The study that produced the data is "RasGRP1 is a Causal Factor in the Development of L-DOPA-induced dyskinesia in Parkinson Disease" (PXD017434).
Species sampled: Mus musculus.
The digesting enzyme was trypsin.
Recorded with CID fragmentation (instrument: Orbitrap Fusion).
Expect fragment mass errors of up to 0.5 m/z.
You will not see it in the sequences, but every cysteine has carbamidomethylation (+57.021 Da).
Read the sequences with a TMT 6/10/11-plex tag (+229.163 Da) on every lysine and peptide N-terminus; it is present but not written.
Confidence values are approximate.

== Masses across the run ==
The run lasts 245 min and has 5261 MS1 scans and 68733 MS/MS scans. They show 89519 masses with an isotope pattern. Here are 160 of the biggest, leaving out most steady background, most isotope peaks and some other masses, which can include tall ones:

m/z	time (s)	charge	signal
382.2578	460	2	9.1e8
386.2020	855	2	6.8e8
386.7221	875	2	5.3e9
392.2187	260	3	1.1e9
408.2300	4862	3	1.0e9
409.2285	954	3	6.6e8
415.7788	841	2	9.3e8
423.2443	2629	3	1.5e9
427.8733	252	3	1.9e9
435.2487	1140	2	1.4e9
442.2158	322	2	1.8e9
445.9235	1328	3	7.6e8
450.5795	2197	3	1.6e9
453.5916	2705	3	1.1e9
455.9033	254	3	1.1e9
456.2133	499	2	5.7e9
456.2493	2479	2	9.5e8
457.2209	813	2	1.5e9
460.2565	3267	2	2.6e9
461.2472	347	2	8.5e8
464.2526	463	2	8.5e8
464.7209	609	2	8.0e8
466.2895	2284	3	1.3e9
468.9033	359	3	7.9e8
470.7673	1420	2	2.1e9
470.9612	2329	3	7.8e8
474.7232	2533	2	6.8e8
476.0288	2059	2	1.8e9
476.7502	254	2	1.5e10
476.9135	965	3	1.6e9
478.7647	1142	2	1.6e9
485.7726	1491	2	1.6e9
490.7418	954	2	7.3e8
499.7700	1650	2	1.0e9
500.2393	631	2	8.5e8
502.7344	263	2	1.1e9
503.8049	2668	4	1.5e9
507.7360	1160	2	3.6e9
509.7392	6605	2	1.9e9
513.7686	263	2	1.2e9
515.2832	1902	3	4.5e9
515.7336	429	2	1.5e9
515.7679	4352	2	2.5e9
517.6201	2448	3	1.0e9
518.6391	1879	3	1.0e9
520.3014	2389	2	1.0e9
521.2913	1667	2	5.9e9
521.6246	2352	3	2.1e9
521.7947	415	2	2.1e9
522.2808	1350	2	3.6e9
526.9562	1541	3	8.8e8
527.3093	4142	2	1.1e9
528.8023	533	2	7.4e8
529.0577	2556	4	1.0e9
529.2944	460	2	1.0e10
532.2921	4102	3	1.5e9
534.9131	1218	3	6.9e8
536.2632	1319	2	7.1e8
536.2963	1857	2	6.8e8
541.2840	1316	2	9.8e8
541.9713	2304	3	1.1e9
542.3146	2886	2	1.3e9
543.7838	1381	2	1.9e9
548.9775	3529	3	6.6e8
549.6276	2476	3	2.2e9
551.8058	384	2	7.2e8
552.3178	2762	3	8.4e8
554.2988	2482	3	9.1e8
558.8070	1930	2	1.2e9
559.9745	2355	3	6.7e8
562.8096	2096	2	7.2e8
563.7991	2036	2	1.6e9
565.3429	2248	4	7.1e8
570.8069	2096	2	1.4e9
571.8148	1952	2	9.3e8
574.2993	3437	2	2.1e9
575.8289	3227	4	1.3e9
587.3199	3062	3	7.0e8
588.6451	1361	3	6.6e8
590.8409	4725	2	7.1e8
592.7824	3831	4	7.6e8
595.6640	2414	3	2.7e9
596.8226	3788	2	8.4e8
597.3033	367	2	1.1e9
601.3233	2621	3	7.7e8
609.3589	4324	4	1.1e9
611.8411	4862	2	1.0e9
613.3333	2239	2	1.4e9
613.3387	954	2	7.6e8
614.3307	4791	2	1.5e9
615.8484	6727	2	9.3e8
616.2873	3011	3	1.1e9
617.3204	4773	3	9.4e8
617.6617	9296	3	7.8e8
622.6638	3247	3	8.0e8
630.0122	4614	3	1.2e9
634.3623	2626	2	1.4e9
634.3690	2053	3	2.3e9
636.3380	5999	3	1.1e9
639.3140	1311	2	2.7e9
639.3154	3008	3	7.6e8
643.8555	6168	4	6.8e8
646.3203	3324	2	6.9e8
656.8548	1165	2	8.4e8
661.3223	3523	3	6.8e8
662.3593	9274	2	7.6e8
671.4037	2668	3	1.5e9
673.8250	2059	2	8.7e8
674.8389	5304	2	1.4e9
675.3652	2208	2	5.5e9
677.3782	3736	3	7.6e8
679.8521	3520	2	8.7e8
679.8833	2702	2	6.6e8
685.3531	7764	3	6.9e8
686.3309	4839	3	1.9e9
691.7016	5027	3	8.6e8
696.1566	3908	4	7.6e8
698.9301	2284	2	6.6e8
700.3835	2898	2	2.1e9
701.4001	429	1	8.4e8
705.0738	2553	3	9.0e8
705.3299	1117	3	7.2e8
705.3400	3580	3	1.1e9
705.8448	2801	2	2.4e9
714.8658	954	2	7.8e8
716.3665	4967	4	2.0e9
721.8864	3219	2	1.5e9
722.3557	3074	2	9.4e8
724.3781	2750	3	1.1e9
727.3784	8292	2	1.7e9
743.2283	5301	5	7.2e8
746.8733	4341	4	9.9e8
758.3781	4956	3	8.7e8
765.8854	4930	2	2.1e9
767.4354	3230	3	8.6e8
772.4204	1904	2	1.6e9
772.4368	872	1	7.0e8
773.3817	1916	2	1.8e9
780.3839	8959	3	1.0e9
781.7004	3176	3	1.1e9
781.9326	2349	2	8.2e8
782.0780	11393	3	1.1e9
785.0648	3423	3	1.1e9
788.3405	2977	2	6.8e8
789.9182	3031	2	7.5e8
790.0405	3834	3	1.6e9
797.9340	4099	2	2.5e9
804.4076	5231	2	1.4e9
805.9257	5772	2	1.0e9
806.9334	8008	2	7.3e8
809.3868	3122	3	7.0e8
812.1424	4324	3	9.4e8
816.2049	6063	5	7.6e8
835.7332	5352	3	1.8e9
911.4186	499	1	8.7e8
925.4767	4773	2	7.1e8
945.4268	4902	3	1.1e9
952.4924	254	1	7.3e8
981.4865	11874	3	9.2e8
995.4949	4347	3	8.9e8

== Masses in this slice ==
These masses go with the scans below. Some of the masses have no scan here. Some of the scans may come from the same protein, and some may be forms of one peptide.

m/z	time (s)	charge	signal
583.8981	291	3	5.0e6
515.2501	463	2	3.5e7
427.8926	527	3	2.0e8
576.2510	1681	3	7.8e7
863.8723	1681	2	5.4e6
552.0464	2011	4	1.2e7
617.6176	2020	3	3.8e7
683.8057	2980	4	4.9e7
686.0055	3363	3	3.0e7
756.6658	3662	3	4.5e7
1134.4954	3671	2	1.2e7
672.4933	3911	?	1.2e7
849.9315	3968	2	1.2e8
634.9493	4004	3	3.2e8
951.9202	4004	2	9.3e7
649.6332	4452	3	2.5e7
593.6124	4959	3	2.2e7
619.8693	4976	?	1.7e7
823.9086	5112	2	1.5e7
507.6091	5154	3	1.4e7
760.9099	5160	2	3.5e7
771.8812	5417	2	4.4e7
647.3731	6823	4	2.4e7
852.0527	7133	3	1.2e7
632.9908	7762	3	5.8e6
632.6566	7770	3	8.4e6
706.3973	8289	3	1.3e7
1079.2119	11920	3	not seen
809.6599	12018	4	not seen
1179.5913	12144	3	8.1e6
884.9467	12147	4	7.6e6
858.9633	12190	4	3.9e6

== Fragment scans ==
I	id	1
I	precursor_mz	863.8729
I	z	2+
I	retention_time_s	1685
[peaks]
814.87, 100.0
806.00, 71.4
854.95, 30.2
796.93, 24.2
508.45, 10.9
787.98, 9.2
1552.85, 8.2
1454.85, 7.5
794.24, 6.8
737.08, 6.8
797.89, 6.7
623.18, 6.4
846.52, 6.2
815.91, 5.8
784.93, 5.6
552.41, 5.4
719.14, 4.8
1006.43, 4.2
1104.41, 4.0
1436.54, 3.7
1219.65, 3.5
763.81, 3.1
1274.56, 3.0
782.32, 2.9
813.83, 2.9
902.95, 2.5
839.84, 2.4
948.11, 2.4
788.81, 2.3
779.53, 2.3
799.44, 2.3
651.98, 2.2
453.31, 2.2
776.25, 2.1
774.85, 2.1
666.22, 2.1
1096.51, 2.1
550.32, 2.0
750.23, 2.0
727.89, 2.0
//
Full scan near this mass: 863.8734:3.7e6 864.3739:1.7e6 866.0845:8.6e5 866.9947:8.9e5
Possible identities:
- YDDRGS(ph)RDYDR, high
Peak labels:
y3: 453.31
b2: 508.45
y4-H2O: 550.32
b3: 623.18
b10-H3PO4++: 727.89
b4: 779.53
precursor-H3PO4++: 814.87
precursor-H2O++: 854.95
y8-H3PO4: 1006.43
y8: 1104.41
y9: 1219.65
b8: 1274.56
b10-H3PO4: 1454.85
b10: 1552.85

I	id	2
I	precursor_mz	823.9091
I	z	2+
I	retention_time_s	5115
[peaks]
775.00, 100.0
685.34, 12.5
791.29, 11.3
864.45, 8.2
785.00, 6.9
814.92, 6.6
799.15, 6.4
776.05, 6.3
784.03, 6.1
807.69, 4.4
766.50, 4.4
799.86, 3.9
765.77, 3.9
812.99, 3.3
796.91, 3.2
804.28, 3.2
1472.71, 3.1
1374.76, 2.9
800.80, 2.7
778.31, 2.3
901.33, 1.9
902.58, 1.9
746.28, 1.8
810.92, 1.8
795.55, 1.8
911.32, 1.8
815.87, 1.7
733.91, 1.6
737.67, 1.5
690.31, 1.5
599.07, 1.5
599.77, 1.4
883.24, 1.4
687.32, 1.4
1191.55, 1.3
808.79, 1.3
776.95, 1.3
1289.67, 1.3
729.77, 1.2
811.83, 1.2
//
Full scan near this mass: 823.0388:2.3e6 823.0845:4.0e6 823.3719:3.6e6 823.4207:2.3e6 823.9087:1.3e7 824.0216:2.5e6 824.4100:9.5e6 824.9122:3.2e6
Possible identities:
- QGPSPVS(ph)PNALDR, fairly high
Peak labels:
y6: 685.34
precursor-H3PO4++: 775.00
b6-NH3: 778.31
precursor-H2O++: 814.92
b7-H3PO4: 864.45
y12-H3PO4: 1191.55
b12-H3PO4: 1374.76
b12: 1472.71

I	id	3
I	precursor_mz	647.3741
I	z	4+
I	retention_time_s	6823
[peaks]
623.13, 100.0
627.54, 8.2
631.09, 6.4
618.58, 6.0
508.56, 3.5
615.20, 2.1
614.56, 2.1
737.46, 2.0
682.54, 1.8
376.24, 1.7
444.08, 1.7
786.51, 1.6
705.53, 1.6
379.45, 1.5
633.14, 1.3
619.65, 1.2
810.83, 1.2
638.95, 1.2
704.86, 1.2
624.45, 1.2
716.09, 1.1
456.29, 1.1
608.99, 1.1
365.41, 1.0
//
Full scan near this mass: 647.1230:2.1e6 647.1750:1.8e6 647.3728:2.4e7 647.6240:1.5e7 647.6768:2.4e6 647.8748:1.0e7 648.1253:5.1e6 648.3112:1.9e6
Possible identities:
- KAVEEPLNAFKES(ph)K, high
Peak labels:
b5++: 508.56
precursor-H3PO4++++: 623.13

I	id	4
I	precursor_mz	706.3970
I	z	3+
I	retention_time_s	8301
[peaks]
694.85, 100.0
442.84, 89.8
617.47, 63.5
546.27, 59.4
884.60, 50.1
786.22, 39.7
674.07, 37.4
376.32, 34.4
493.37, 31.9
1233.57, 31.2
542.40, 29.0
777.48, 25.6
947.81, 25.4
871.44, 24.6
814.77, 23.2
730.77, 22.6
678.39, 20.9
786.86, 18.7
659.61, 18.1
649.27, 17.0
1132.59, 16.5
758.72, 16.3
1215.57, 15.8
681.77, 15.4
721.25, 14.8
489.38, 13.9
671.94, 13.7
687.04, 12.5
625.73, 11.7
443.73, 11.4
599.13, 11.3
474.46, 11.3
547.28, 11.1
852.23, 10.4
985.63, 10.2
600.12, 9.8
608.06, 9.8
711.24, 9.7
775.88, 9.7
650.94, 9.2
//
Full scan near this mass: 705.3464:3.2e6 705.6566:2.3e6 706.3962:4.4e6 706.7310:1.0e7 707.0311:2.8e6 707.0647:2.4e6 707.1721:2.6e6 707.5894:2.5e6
Possible identities:
- TQT(ph)PPLGQTPQLGLK, fairly high
- T(ph)QTPPLGQTPQLGLK, very low
Peak labels for the first candidate:
y1: 376.32
y6++: 442.84
b6++: 474.46
y2: 489.38
y7++: 493.37
b3-H3PO4: 542.40
y3: 546.27
y3 isotope: 547.28
b9++: 617.47
y4: 659.61
precursor-H3PO4+++: 674.07
b12-H2O++: 777.48
b12++: 786.22
b13++: 814.77
b14++: 871.44
y6: 884.60
y7: 985.63
b8: 1132.59
b9-H2O: 1215.57
b9: 1233.57

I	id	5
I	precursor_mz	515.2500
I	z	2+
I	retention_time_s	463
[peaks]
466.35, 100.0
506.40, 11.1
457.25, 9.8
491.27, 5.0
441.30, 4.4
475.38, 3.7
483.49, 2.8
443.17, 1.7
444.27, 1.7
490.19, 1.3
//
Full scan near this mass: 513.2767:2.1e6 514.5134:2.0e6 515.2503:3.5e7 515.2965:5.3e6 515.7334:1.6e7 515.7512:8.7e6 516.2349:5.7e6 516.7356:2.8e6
Possible identities:
- AGT(ph)TGSAR, low
Peak labels:
b3-H3PO4: 441.30
precursor-H3PO4++: 466.35
y5: 491.27
precursor-H2O++: 506.40

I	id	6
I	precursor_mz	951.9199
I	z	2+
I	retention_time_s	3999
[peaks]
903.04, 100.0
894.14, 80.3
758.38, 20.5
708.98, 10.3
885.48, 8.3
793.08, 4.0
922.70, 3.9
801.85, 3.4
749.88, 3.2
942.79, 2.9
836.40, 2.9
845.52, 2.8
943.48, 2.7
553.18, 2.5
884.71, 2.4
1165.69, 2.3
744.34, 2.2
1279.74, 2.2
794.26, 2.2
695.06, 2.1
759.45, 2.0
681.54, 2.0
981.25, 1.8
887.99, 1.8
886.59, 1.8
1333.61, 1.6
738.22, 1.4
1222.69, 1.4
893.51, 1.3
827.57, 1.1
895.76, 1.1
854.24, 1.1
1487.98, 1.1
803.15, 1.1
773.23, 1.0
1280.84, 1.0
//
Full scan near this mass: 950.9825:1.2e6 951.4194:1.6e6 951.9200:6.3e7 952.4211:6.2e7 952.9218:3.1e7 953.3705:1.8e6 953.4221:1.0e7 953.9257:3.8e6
Possible identities:
- WHQLQNENHVSS(ph)D, low
- WHQLQNENHVS(ph)SD, low
Peak labels for the first candidate:
b2: 553.18
b9++: 708.98
y12++: 744.34
b10++: 758.38
b12-H3PO4++: 836.40
b12++: 885.48
precursor-H3PO4++: 903.04
b5: 922.70
b7: 1165.69
b8: 1279.74
b8 isotope: 1280.84

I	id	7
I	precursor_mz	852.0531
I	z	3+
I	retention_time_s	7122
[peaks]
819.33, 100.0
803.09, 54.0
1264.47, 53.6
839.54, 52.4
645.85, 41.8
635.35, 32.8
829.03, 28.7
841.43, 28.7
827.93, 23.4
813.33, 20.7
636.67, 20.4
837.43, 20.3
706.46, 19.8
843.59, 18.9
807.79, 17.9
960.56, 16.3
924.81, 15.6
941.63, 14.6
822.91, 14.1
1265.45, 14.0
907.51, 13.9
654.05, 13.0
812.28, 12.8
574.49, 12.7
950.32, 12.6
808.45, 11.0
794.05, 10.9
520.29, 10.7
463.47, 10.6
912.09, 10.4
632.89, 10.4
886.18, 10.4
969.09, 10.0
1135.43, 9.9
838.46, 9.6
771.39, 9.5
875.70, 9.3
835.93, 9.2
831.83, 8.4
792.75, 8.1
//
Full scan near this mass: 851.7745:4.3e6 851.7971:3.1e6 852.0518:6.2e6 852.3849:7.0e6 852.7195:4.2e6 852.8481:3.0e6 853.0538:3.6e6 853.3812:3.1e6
Possible identities:
- SSSYS(ph)EANEPDLQMAN(deam)GSK, very low
Peak labels:
y3: 520.29
b9++: 632.89
y4: 635.35
y10++: 645.85
y5: 706.46
y13-H2O++: 794.05
y13++: 803.09
precursor-H3PO4+++: 819.33
y6: 837.43
y6 isotope: 838.46
b14++: 924.81
b6: 950.32
b15++: 960.56
b16-H3PO4++: 969.09
b8: 1135.43
b9: 1264.47
b9 isotope: 1265.45

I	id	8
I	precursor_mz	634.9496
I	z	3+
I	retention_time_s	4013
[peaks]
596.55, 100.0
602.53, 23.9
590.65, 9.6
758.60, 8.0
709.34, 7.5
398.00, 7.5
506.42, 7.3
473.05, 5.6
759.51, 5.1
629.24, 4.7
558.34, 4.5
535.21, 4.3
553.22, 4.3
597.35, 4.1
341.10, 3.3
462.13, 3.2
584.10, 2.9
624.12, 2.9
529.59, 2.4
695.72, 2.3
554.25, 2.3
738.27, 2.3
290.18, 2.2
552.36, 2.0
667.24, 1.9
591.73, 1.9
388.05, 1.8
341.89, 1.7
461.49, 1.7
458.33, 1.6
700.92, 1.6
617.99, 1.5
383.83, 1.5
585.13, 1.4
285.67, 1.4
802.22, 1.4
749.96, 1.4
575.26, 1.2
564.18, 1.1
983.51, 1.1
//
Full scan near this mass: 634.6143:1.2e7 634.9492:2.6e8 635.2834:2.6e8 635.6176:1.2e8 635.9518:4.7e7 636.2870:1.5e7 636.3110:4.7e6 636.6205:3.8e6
Possible identities:
- WHQLQNENHVSS(ph)D, medium
- WHQLQNENHVS(ph)SD, very low
Peak labels for the first candidate:
y3-H3PO4: 290.18
b3++: 341.10
y9-H3PO4++: 506.42
b2: 553.22
b12+++: 590.65
precursor-H3PO4+++: 602.53
y5: 624.12
y6: 738.27
b10++: 758.60

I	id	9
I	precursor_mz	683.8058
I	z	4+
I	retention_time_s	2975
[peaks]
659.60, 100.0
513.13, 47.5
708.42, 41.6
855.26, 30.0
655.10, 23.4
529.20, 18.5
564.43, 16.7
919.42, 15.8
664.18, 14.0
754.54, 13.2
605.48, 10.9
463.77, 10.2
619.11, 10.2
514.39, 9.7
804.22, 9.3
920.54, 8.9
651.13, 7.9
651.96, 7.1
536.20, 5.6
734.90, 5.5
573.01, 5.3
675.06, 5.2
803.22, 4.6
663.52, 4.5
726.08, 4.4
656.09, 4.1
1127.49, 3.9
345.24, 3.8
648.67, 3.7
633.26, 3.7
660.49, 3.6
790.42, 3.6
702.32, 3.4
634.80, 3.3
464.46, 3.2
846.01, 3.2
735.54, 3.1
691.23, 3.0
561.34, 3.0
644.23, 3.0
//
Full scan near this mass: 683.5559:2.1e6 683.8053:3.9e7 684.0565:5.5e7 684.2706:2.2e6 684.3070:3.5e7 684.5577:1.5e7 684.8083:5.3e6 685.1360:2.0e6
Possible identities:
- DSEGWDHAHGGGTGDTSRS(ph)PAGLR, medium
- DSEGWDHAHGGGTGDTS(ph)RSPAGLR, very low
Peak labels for the first candidate:
y9-H3PO4++: 463.77
y5: 513.13
b7++: 529.20
b8++ or b15-H2O+++: 564.43
y18+++: 605.48
precursor-H3PO4++++: 659.60
y16-H3PO4++: 754.54
y16++: 803.22
b5: 804.22
b15++: 855.26
b6: 919.42
b6 isotope: 920.54
b8: 1127.49

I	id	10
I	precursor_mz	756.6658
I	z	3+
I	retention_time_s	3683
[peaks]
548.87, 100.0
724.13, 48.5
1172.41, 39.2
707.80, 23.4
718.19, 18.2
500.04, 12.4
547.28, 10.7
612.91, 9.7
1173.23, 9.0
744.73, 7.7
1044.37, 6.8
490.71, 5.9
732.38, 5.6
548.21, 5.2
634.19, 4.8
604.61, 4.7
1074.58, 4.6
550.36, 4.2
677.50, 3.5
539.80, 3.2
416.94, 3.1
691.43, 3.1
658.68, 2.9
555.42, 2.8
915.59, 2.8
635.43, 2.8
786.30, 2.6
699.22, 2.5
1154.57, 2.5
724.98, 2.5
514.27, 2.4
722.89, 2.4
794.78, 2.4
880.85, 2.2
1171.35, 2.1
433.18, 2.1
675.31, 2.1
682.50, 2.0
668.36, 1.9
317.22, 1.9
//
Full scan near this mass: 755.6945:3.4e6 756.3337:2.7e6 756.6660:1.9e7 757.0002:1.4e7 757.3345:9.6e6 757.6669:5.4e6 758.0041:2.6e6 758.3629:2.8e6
Possible identities:
- SQS(ph)SDTEQPS(ph)PTSGGGK, low
- SQSS(ph)DTEQPS(ph)PTSGGGK, very low
- S(ph)QSSDTEQPS(ph)PTSGGGK, very low
Peak labels for the first candidate:
b1: 317.22
y2: 433.18
y8++ or y9-H3PO4++: 500.04
b3-H3PO4: 514.27
y4: 547.28
y4 isotope: 548.21
y9++: 548.87
y10++: 612.91
y5: 634.19
y11++: 677.50
b4: 699.22
precursor-H3PO4+++: 724.13
a5: 786.30
b14-H2O++: 880.85
b7: 1044.37
b8-H3PO4: 1074.58
b9-H3PO4: 1171.35
b8: 1172.41
b8 isotope: 1173.23

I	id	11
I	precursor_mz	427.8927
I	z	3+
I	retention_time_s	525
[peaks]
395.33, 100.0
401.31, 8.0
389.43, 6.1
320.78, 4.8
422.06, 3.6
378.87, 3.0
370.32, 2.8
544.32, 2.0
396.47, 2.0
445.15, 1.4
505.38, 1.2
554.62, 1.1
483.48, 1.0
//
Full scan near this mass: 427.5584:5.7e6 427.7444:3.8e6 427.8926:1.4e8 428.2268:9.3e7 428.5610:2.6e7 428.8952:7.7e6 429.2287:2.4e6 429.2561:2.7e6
Possible identities:
- RANS(ph)VQAAR, medium
Peak labels:
b4-H3PO4++: 320.78
b5-H3PO4++: 370.32
precursor-H3PO4+++: 395.33
precursor-H2O+++: 422.06
y5: 544.32

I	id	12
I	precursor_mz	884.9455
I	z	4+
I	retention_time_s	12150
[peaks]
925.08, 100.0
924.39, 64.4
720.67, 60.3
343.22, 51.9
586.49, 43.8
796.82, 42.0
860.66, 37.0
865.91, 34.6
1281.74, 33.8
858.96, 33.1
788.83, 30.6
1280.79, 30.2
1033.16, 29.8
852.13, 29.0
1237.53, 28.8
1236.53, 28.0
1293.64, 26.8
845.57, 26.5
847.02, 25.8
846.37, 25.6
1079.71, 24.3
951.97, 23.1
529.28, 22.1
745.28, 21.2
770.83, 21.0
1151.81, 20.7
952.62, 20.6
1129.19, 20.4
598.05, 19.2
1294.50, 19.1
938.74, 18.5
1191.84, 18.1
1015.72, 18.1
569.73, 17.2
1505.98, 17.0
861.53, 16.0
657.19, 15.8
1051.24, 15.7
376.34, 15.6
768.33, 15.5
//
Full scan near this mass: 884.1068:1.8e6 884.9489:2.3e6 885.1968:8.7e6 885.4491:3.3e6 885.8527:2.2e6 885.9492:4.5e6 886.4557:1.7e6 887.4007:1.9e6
Possible identities:
- TLDGEAGS(ph)PVGPDALPADGQVPATQLLAGWPAR, fairly high
Peak labels:
y3: 343.22
y4: 529.28
y5: 586.49
y6: 657.19
b5: 745.28
precursor-H3PO4++++: 860.66
y18++: 924.39
b19++: 1015.72
b20++: 1079.71
b21++: 1129.19
y24-H2O++: 1191.84
b10: 1236.53
y12: 1280.79
b11: 1293.64
b11 isotope: 1294.50

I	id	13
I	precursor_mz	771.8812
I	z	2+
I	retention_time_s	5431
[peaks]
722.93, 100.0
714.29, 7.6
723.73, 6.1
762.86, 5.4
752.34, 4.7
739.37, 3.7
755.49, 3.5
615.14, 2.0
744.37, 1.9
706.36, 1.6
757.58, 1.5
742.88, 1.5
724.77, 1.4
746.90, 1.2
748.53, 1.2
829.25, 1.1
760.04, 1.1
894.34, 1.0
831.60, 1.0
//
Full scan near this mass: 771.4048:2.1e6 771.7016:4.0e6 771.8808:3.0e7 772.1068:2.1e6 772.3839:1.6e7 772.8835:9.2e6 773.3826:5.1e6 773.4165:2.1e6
Possible identities:
- LSGGAVPSAS(ph)MTR, very low
- LSGGAVPS(ph)ASMTR, very low
- LSGGAVPSASMT(ph)R, very low
Peak labels for the first candidate:
precursor-H3PO4++: 722.93
precursor-H2O++: 762.86

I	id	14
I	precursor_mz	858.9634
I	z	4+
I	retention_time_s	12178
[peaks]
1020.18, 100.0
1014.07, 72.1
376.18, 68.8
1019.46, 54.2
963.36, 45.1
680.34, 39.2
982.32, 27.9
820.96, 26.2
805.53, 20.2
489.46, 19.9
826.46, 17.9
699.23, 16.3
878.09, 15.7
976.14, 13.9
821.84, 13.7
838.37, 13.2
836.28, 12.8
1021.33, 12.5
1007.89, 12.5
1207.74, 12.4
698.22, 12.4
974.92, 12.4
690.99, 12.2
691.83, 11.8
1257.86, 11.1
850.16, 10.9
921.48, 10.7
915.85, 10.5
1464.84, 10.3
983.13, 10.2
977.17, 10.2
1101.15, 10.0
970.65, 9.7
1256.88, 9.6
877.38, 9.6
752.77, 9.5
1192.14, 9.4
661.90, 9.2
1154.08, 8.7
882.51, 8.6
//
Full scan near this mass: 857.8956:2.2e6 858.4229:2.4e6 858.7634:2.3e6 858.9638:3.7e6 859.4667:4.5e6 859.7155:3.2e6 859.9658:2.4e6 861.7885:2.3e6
Possible identities:
- LPKS(ph)PPYTAFLGNLPYDVTEDSIK, low
- LPKSPPY(ph)TAFLGNLPYDVTEDSIK, very low
- LPKSPPYT(ph)AFLGNLPYDVTEDSIK, very low
Peak labels for the first candidate:
y1: 376.18
y2: 489.46
y10++ or b9-H3PO4++: 698.22
b10++: 820.96
b11++: 877.38
y6: 921.48
b13++: 963.36
y15++ or b14-H3PO4++: 970.65
b14++: 1019.46
b18++: 1256.88

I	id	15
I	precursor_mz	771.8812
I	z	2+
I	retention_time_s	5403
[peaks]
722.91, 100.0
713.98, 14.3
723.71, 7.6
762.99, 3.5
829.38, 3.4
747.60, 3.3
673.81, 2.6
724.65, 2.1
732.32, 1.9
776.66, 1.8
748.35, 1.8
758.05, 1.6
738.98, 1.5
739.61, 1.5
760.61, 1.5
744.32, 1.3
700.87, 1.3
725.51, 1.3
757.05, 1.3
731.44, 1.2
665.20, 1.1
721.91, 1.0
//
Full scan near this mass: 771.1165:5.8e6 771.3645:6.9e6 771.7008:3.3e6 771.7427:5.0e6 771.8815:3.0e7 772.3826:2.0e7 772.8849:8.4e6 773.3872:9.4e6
Possible identities:
- LSGGAVPSAS(ph)MTR, very low
- LSGGAVPS(ph)ASMTR, very low
- LSGGAVPSASMT(ph)R, very low
Peak labels for the first candidate:
precursor-H3PO4++: 722.91
precursor-H2O++: 762.99
y7: 829.38

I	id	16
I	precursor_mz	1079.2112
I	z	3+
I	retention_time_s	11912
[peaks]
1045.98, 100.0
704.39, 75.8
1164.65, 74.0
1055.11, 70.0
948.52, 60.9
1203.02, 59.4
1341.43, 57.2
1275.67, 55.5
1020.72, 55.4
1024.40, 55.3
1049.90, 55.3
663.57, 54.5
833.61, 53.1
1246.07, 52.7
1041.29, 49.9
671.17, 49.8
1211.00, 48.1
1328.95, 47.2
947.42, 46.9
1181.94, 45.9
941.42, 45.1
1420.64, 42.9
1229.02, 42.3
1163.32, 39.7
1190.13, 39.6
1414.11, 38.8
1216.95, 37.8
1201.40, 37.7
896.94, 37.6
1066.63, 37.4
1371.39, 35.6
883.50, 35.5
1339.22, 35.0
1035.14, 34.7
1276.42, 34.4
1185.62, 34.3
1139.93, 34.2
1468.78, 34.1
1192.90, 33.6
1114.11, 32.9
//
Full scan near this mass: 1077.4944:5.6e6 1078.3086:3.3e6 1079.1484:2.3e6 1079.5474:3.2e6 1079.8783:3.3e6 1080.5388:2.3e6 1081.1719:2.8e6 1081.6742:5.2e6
Possible identities:
- SLEPCDNTPIIDNIT(ph)PVVDGISAEK, low
- SLEPCDNT(ph)PIIDNITPVVDGISAEK, very low
Peak labels for the first candidate:
y4: 663.57
y6: 833.61
y7: 948.52
b20-H3PO4++: 1181.94
y20++: 1211.00
y22++: 1339.22

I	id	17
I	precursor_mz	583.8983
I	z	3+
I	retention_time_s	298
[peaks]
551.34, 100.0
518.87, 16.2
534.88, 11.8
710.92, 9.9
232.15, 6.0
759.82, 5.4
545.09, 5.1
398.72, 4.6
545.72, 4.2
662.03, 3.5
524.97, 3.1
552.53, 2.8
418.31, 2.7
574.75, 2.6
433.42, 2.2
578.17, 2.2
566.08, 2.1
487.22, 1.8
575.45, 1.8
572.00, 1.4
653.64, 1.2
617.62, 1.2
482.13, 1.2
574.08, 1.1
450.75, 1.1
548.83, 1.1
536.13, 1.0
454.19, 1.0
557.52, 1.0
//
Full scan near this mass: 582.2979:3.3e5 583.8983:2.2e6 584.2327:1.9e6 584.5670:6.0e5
Possible identities:
- AHSRDS(ph)S(ph)DSADGR, low
- AHSRDS(ph)SDS(ph)ADGR, low
- AHSRDSS(ph)DS(ph)ADGR, very low
Peak labels for the first candidate:
y2: 232.15
b5++: 398.72
y4: 418.31
b6-H3PO4++: 433.42
y9++: 534.88
precursor-H3PO4+++: 551.34
precursor-H2O+++: 578.17
b11-H3PO4++: 710.92
b11++: 759.82

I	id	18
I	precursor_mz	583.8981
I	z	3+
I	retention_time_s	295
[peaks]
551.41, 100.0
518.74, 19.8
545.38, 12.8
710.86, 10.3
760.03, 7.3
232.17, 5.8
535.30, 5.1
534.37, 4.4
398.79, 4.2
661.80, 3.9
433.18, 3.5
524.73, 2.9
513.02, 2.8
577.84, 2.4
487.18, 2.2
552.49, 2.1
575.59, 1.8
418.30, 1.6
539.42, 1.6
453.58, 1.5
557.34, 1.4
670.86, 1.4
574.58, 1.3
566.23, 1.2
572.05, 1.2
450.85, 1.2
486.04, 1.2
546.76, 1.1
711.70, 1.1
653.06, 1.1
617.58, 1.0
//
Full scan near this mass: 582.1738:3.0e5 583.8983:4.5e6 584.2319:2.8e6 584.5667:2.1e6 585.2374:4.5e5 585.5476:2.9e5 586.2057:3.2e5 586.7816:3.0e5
Possible identities:
- AHSRDS(ph)SDS(ph)ADGR, medium
- AHSRDSS(ph)DS(ph)ADGR, very low
- AHSRDS(ph)S(ph)DSADGR, very low
- AHS(ph)RDSSDS(ph)ADGR, very low
Peak labels for the first candidate:
y2: 232.17
b5++: 398.79
b6-H3PO4++: 433.18
y5-H3PO4: 487.18
b8-H3PO4++: 534.37
y9++: 535.30
precursor-H3PO4+++: 551.41
b11-H3PO4++: 710.86
b11++: 760.03

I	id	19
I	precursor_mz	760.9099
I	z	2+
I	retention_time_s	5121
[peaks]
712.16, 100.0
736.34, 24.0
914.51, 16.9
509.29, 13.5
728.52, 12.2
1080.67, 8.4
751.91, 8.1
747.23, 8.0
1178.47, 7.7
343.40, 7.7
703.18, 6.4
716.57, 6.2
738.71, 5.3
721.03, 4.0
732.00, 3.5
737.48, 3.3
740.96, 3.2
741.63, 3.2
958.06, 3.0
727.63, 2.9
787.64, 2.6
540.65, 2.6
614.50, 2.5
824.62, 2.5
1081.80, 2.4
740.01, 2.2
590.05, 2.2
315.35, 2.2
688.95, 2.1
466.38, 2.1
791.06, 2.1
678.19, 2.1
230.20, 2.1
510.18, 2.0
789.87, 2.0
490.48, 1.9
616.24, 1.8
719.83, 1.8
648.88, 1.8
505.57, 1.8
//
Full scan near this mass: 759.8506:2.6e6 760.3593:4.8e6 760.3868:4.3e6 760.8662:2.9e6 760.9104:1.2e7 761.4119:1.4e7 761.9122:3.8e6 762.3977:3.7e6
Possible identities:
- LPS(ph)PTPENK, fairly high
Peak labels:
a1: 315.35
b1: 343.40
y2: 490.48
b3-H3PO4: 509.29
b3-H3PO4 isotope: 510.18
y8++: 590.05
precursor-H3PO4++: 712.16
y4: 716.57
precursor-H2O++: 751.91
b5-H2O: 787.64
y6: 914.51
y8-H3PO4: 1080.67

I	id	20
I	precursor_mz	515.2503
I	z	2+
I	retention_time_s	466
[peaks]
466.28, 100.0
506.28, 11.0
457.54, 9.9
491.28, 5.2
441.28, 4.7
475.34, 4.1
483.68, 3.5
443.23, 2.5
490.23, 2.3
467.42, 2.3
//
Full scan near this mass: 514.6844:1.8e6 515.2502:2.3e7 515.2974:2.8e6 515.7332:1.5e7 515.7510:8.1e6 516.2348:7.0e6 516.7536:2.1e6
Possible identities:
- AGT(ph)TGSAR, low
- AGTTGS(ph)AR, very low
Peak labels for the first candidate:
b3-H3PO4: 441.28
precursor-H3PO4++: 466.28
y5: 491.28
precursor-H2O++: 506.28

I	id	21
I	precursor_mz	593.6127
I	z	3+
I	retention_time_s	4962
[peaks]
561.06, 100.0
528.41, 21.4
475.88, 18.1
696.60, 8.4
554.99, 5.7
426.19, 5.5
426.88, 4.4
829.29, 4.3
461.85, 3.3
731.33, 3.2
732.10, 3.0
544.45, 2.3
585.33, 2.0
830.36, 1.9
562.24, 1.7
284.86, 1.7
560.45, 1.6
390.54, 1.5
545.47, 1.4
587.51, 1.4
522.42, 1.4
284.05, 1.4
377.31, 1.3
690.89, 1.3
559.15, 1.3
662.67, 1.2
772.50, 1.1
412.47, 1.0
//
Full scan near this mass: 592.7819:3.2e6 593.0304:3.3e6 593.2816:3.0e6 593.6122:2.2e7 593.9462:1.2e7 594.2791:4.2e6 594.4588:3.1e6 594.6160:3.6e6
Possible identities:
- RLS(ph)GGAVPSAS(ph)MTR, very low
- RLS(ph)GGAVPS(ph)ASMTR, very low
- RLS(ph)GGAVPSASMT(ph)R, very low
Peak labels for the first candidate:
b6++: 426.19
b7-H3PO4++: 426.88
b7++: 475.88
y10++: 528.41
precursor-H3PO4+++: 561.06
y7-H3PO4: 731.33
y7: 829.29

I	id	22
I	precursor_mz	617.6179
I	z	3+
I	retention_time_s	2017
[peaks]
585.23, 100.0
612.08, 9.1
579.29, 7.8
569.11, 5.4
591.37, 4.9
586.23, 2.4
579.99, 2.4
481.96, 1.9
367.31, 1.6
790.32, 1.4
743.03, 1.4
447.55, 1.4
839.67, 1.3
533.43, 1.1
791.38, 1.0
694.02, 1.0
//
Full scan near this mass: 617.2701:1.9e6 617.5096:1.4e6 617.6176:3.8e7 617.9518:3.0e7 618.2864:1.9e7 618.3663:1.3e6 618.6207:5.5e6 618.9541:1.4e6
Possible identities:
- HPSWRS(ph)EETQER, medium
- HPS(ph)WRSEETQER, very low
Peak labels for the first candidate:
precursor-H3PO4+++: 585.23
precursor-H2O+++: 612.08

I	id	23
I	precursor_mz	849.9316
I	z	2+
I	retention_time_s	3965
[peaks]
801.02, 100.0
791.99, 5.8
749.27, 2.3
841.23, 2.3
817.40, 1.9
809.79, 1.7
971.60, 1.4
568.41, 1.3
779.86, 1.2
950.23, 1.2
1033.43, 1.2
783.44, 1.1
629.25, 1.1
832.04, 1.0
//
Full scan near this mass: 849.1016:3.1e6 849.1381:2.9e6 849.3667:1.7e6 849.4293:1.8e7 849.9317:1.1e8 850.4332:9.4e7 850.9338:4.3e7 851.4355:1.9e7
Possible identities:
- RLS(ph)GGAVPSASMTR, low
Peak labels:
b3-H3PO4: 568.41
y7: 749.27
precursor-H3PO4++: 801.02

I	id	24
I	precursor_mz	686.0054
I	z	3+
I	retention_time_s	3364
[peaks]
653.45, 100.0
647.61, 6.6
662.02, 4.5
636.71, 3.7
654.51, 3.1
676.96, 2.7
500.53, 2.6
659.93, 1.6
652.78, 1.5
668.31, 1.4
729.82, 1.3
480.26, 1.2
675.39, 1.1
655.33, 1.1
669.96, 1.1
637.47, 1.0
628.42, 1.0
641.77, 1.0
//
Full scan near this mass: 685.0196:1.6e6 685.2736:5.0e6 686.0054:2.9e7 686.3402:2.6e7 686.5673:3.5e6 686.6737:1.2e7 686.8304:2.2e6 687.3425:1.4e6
Possible identities:
- RADQLADESLES(ph)TRR, very low
- RADQLADES(ph)LESTRR, very low
- RADQLADESLEST(ph)RR, very low
Peak labels for the first candidate:
b7++: 500.53
precursor-H3PO4+++: 653.45

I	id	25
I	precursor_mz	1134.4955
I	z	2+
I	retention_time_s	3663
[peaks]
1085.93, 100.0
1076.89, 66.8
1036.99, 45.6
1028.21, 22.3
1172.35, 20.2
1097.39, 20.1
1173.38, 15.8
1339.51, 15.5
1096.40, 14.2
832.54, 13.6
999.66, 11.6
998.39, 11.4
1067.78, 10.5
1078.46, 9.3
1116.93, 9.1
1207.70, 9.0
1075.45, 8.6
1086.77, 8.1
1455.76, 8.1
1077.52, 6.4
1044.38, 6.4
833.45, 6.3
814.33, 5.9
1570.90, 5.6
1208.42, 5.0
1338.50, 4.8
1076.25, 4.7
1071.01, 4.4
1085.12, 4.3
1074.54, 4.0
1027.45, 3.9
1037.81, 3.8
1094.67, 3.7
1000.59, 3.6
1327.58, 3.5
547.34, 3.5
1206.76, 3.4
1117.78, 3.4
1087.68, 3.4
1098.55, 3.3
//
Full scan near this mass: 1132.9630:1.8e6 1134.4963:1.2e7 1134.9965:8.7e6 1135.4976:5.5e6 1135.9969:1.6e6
Possible identities:
- S(ph)QSSDTEQPS(ph)PTSGGGK, very low
- SQS(ph)SDTEQPS(ph)PTSGGGK, very low
- SQSS(ph)DTEQPS(ph)PTSGGGK, very low
Peak labels for the first candidate:
y4: 547.34
b5: 814.33
y7: 832.54
y7 isotope: 833.45
y9-H3PO4: 998.39
y8: 999.66
y8 isotope: 1000.59
b7-NH3: 1027.45
b7: 1044.38
b8-H3PO4: 1074.54
y9-H2O: 1078.46
precursor-H3PO4++: 1085.93
y9: 1096.40
b8: 1172.35
b8 isotope: 1173.38
y10-H2O: 1206.76
b10-H3PO4: 1338.50

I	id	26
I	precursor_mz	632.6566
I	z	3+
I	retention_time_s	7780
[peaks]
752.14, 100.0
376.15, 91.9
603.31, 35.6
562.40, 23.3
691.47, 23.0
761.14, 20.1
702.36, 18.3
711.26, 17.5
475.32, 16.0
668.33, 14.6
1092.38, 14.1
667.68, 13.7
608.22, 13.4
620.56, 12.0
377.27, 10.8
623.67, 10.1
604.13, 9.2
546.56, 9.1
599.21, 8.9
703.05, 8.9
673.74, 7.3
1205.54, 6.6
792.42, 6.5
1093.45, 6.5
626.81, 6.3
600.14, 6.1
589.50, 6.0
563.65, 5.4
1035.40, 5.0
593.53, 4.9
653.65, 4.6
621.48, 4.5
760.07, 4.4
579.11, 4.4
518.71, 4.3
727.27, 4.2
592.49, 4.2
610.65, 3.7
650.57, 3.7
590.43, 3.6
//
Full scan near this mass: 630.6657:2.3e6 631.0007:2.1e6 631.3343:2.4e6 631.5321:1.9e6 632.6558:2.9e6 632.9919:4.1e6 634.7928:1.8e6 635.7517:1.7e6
Possible identities:
- EGYNVY(ph)GIESVK, fairly high
- EGY(ph)NVYGIESVK, very low
Peak labels for the first candidate:
y1: 376.15
y1 isotope: 377.27
y2: 475.32
b6++: 518.71
b7++: 546.56
y3: 562.40
b8++: 603.31
precursor-H2O+++: 626.81
b9++: 667.68
y4: 691.47
b10-H2O++: 702.36
b10++: 711.26
b11-H2O++: 752.14
b11++: 761.14
b5: 792.42
b6: 1035.40
b7: 1092.38
b7 isotope: 1093.45
b8: 1205.54

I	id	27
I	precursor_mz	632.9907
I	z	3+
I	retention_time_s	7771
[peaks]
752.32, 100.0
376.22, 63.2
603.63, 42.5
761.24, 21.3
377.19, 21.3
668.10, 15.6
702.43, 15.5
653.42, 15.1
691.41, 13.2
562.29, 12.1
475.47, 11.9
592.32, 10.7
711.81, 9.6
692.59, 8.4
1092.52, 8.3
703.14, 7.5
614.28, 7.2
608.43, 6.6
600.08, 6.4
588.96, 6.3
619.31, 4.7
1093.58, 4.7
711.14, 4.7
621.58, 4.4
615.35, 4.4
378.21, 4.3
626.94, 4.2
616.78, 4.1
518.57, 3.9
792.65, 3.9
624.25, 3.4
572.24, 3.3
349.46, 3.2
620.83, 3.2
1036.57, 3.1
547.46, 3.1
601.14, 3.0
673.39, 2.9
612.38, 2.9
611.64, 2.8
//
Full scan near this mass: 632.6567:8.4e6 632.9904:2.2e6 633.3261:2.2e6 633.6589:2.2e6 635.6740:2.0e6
Possible identities:
- EGY(ph)NVYGIESVK picked at isotope +1, low
- EGYNVY(ph)GIESVK picked at isotope +1, low
- EGY(ph)N(deam)VYGIESVK, very low
Peak labels for the first candidate:
y1: 376.22
y1 isotope: 377.19
y2: 475.47
y3 or y8++: 562.29
b8++: 603.63
y9++: 619.31
b9++: 668.10
y4-H2O: 673.39
y4: 691.41
b10-H2O++: 702.43
b11-H2O++: 752.32
b11++ or y11-NH3++: 761.24
b7: 1092.52
b7 isotope: 1093.58

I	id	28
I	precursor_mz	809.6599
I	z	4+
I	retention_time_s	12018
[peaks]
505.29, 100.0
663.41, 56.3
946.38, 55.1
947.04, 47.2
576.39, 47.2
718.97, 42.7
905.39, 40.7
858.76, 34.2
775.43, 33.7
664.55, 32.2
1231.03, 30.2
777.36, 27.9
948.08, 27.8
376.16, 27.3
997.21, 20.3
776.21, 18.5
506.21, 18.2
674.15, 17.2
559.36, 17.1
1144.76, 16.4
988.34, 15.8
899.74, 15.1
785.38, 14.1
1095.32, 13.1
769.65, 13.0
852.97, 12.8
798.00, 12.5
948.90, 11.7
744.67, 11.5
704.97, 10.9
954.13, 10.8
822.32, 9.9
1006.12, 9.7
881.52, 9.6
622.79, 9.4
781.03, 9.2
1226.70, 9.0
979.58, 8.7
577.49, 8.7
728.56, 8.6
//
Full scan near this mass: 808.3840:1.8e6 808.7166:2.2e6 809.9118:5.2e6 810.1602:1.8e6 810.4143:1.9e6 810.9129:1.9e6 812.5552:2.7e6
Possible identities:
- SLEPCDNT(ph)PIIDNITPVVDGISAEK, medium
- S(ph)LEPCDNTPIIDNITPVVDGISAEK, very low
Peak labels for the first candidate:
y1: 376.16
y2: 505.29
y2 isotope: 506.21
b3: 559.36
y3: 576.39
y3 isotope: 577.49
y4: 663.41
y4 isotope: 664.55
b10++: 718.97
b11++: 775.43
precursor-H3PO4++++: 785.38
b14++: 946.38
y10-NH3 or b8: 1226.70
b20++: 1231.03

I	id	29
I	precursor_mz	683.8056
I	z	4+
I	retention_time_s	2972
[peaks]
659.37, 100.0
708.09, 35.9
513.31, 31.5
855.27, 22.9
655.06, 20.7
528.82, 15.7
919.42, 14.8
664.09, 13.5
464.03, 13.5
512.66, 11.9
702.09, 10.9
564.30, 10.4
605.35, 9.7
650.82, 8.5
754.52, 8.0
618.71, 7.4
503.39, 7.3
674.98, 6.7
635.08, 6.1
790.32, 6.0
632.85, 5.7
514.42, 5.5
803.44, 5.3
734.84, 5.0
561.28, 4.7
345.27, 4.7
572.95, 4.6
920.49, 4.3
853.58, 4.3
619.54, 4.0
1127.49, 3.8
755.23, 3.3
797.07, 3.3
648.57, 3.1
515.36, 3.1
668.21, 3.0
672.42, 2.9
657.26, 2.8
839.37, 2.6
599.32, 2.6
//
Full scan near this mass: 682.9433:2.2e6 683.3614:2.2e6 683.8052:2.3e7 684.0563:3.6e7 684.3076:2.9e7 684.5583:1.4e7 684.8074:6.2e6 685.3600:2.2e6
Possible identities:
- DSEGWDHAHGGGTGDTSRS(ph)PAGLR, medium
- DSEGWDHAHGGGTGDTS(ph)RSPAGLR, very low
- DSEGWDHAHGGGTGDT(ph)SRSPAGLR, very low
Peak labels for the first candidate:
y9-H3PO4++: 464.03
y9++: 512.66
y5: 513.31
y5 isotope: 514.42
b7++: 528.82
b3: 561.28
b8++: 564.30
y18+++: 605.35
y14-H3PO4++: 657.26
precursor-H3PO4++++: 659.37
b19-H3PO4+++: 708.09
y15++: 734.84
y16-H3PO4++: 754.52
y16++: 803.44
b15++: 855.27
b6: 919.42
b6 isotope: 920.49
b8: 1127.49

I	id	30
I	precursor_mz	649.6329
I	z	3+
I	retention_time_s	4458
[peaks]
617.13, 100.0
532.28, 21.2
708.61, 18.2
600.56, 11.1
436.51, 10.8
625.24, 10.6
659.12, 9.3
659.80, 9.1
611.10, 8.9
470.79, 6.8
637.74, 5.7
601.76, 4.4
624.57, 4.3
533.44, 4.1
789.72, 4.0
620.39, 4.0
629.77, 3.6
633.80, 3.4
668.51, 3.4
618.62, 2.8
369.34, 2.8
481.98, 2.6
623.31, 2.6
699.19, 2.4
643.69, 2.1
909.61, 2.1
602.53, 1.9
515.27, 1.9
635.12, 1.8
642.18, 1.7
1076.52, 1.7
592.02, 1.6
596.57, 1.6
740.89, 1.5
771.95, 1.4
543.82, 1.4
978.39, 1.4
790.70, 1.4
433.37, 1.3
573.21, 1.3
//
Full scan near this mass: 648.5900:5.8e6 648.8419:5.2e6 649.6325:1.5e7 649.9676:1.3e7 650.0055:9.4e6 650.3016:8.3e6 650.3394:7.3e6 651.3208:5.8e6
Possible identities:
- ARPTTDS(ph)FDDYPPR, fairly high
Peak labels:
y3: 369.34
b6++: 436.51
b7-H3PO4++: 470.79
y4: 532.28
y4 isotope: 533.44
precursor-H3PO4+++: 617.13
y10-H2O++: 637.74
precursor-H2O+++: 643.69
b10-H3PO4++: 659.12
b10++: 708.61
y7: 909.61
y8-H3PO4: 978.39

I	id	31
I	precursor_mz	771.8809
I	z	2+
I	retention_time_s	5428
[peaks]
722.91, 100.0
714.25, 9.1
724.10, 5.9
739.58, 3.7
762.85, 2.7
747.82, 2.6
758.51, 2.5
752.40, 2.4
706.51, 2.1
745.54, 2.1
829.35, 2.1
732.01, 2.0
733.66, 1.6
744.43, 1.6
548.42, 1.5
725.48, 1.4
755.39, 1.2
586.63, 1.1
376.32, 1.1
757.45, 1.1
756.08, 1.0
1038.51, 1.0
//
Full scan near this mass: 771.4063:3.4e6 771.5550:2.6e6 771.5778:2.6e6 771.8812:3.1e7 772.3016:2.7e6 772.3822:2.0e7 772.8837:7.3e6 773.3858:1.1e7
Possible identities:
- LSGGAVPSAS(ph)MTR, low
- LSGGAVPS(ph)ASMTR, low
Peak labels for the first candidate:
b6: 714.25
precursor-H3PO4++: 722.91
y6: 732.01
precursor-H2O++: 762.85
y7: 829.35
b10-H3PO4: 1038.51

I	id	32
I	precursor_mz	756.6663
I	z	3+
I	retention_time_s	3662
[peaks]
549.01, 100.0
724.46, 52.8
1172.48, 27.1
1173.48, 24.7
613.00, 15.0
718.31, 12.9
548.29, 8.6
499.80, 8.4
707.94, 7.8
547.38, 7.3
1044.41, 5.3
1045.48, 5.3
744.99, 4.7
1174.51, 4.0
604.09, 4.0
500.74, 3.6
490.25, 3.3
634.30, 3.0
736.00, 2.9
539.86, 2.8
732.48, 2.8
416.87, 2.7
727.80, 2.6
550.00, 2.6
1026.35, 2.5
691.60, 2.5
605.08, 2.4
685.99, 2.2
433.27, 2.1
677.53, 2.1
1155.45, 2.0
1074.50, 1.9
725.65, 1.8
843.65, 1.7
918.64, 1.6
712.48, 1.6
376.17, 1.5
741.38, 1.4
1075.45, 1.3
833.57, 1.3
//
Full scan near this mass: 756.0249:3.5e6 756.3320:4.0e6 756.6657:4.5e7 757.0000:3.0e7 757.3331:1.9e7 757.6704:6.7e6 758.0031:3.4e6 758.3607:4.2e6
Possible identities:
- SQS(ph)SDTEQPS(ph)PTSGGGK, very low
- SQSS(ph)DTEQPS(ph)PTSGGGK, very low
- S(ph)QSSDTEQPS(ph)PTSGGGK, very low
Peak labels for the first candidate:
y7++: 416.87
y2: 433.27
y3: 490.25
y9-H3PO4++: 499.80
y9-H2O++: 539.86
y4: 547.38
y9++: 549.01
y10++: 613.00
y5: 634.30
y11++: 677.53
b11-H3PO4++ or y6-NH3: 718.31
precursor-H3PO4+++: 724.46
y12++: 727.80
b7-H2O: 1026.35
b7: 1044.41
b8-H3PO4: 1074.50
b8-H3PO4 isotope: 1075.45
b8: 1172.48
b8 isotope: 1173.48

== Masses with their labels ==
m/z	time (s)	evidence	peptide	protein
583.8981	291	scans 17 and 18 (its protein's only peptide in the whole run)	AHSRDS(ph)SDS(ph)ADGR (site uncertain)	Cpsf7 (rests on one peptide)
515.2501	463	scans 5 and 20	AGT(ph)TGSAR (uncertain)	Rph3a, if the peptide is right
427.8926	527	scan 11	RANS(ph)VQAAR (uncertain)	Rph3a, if the peptide is right
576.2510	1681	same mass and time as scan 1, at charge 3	YDDRGS(ph)RDYDR	Eif4b
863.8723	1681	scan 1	YDDRGS(ph)RDYDR	Eif4b
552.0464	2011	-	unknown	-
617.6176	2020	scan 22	HPSWRS(ph)EETQER (site uncertain)	Eif4b
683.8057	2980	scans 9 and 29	DSEGWDHAHGGGTGDTSRS(ph)PAGLR (site uncertain)	Rph3a
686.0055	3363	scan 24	RADQLADESLES(ph)TRR (only a guess)	Snap25, if the peptide is right
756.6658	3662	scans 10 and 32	SQS(ph)SDTEQPS(ph)PTSGGGK (site uncertain)	Eif4b
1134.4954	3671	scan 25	S(ph)QSSDTEQPS(ph)PTSGGGK (site uncertain)	Eif4b
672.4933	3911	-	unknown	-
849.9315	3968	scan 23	RLS(ph)GGAVPSASMTR (uncertain)	Ndrg4, if the peptide is right
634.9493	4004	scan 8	WHQLQNENHVSS(ph)D (site uncertain)	Rph3a
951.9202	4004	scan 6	WHQLQNENHVSS(ph)D (site uncertain)	Rph3a
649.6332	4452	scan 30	ARPTTDS(ph)FDDYPPR	Eif4b
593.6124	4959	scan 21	RLS(ph)GGAVPSAS(ph)MTR (site uncertain)	Ndrg4
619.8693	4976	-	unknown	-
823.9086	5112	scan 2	QGPSPVS(ph)PNALDR	Dab2ip
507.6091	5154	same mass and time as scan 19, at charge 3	LPS(ph)PTPENK	Dab2ip
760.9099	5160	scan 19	LPS(ph)PTPENK	Dab2ip
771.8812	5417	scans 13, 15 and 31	LSGGAVPSAS(ph)MTR (site uncertain)	Ndrg4
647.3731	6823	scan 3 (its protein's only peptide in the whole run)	KAVEEPLNAFKES(ph)K	Cd47 (rests on one peptide)
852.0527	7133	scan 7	SSSYS(ph)EANEPDLQMAN(deam)GSK (only a guess)	Dab2ip, if the peptide is right
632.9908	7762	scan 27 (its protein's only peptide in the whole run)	EGY(ph)NVYGIESVK picked at isotope +1 (modification uncertain)	Gria2 (rests on one peptide)
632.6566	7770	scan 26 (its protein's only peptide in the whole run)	EGYNVY(ph)GIESVK (site uncertain)	Gria2 (rests on one peptide)
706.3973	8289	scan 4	TQT(ph)PPLGQTPQLGLK (site uncertain)	Eif4g2
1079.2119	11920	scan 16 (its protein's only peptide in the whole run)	SLEPCDNTPIIDNIT(ph)PVVDGISAEK (site uncertain)	Kif5c (rests on one peptide)
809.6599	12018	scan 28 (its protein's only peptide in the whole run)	SLEPCDNT(ph)PIIDNITPVVDGISAEK (site uncertain)	Kif5c (rests on one peptide)
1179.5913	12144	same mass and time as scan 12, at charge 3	TLDGEAGS(ph)PVGPDALPADGQVPATQLLAGWPAR	Dab2ip
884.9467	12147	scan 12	TLDGEAGS(ph)PVGPDALPADGQVPATQLLAGWPAR	Dab2ip
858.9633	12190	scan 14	LPKS(ph)PPYTAFLGNLPYDVTEDSIK (site uncertain)	Eif4b

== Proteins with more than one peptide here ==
- Scans 1, 10, 14, 22, 25, 30 and 32: 5 peptides of Eukaryotic translation initiation factor 4B (Eif4b, Q8BGD9). These scans cover residues 90-113, 201-214, 258-268, 404-415 and 495-511 of its 611 residues.
- Scans 2, 12 and 19: 3 peptides of Disabled homolog 2-interacting protein (Dab2ip, Q3UHC7). These scans cover residues 700-708, 756-788 and 989-1001 of its 1189 residues. Scan 7 may belong here too.
- Scans 6, 8, 9 and 29: 2 peptides of Rabphilin-3A (Rph3a, P47708). These scans cover residues 244-267 and 669-681 of its 681 residues. Scans 5, 11 and 20 may belong here too.
- Scans 21 and 31: 2 peptides of Protein NDRG4 (Ndrg4, Q8BTG7). These scans cover residues 296-309 of its 352 residues. Scans 13, 15 and 23 may belong here too.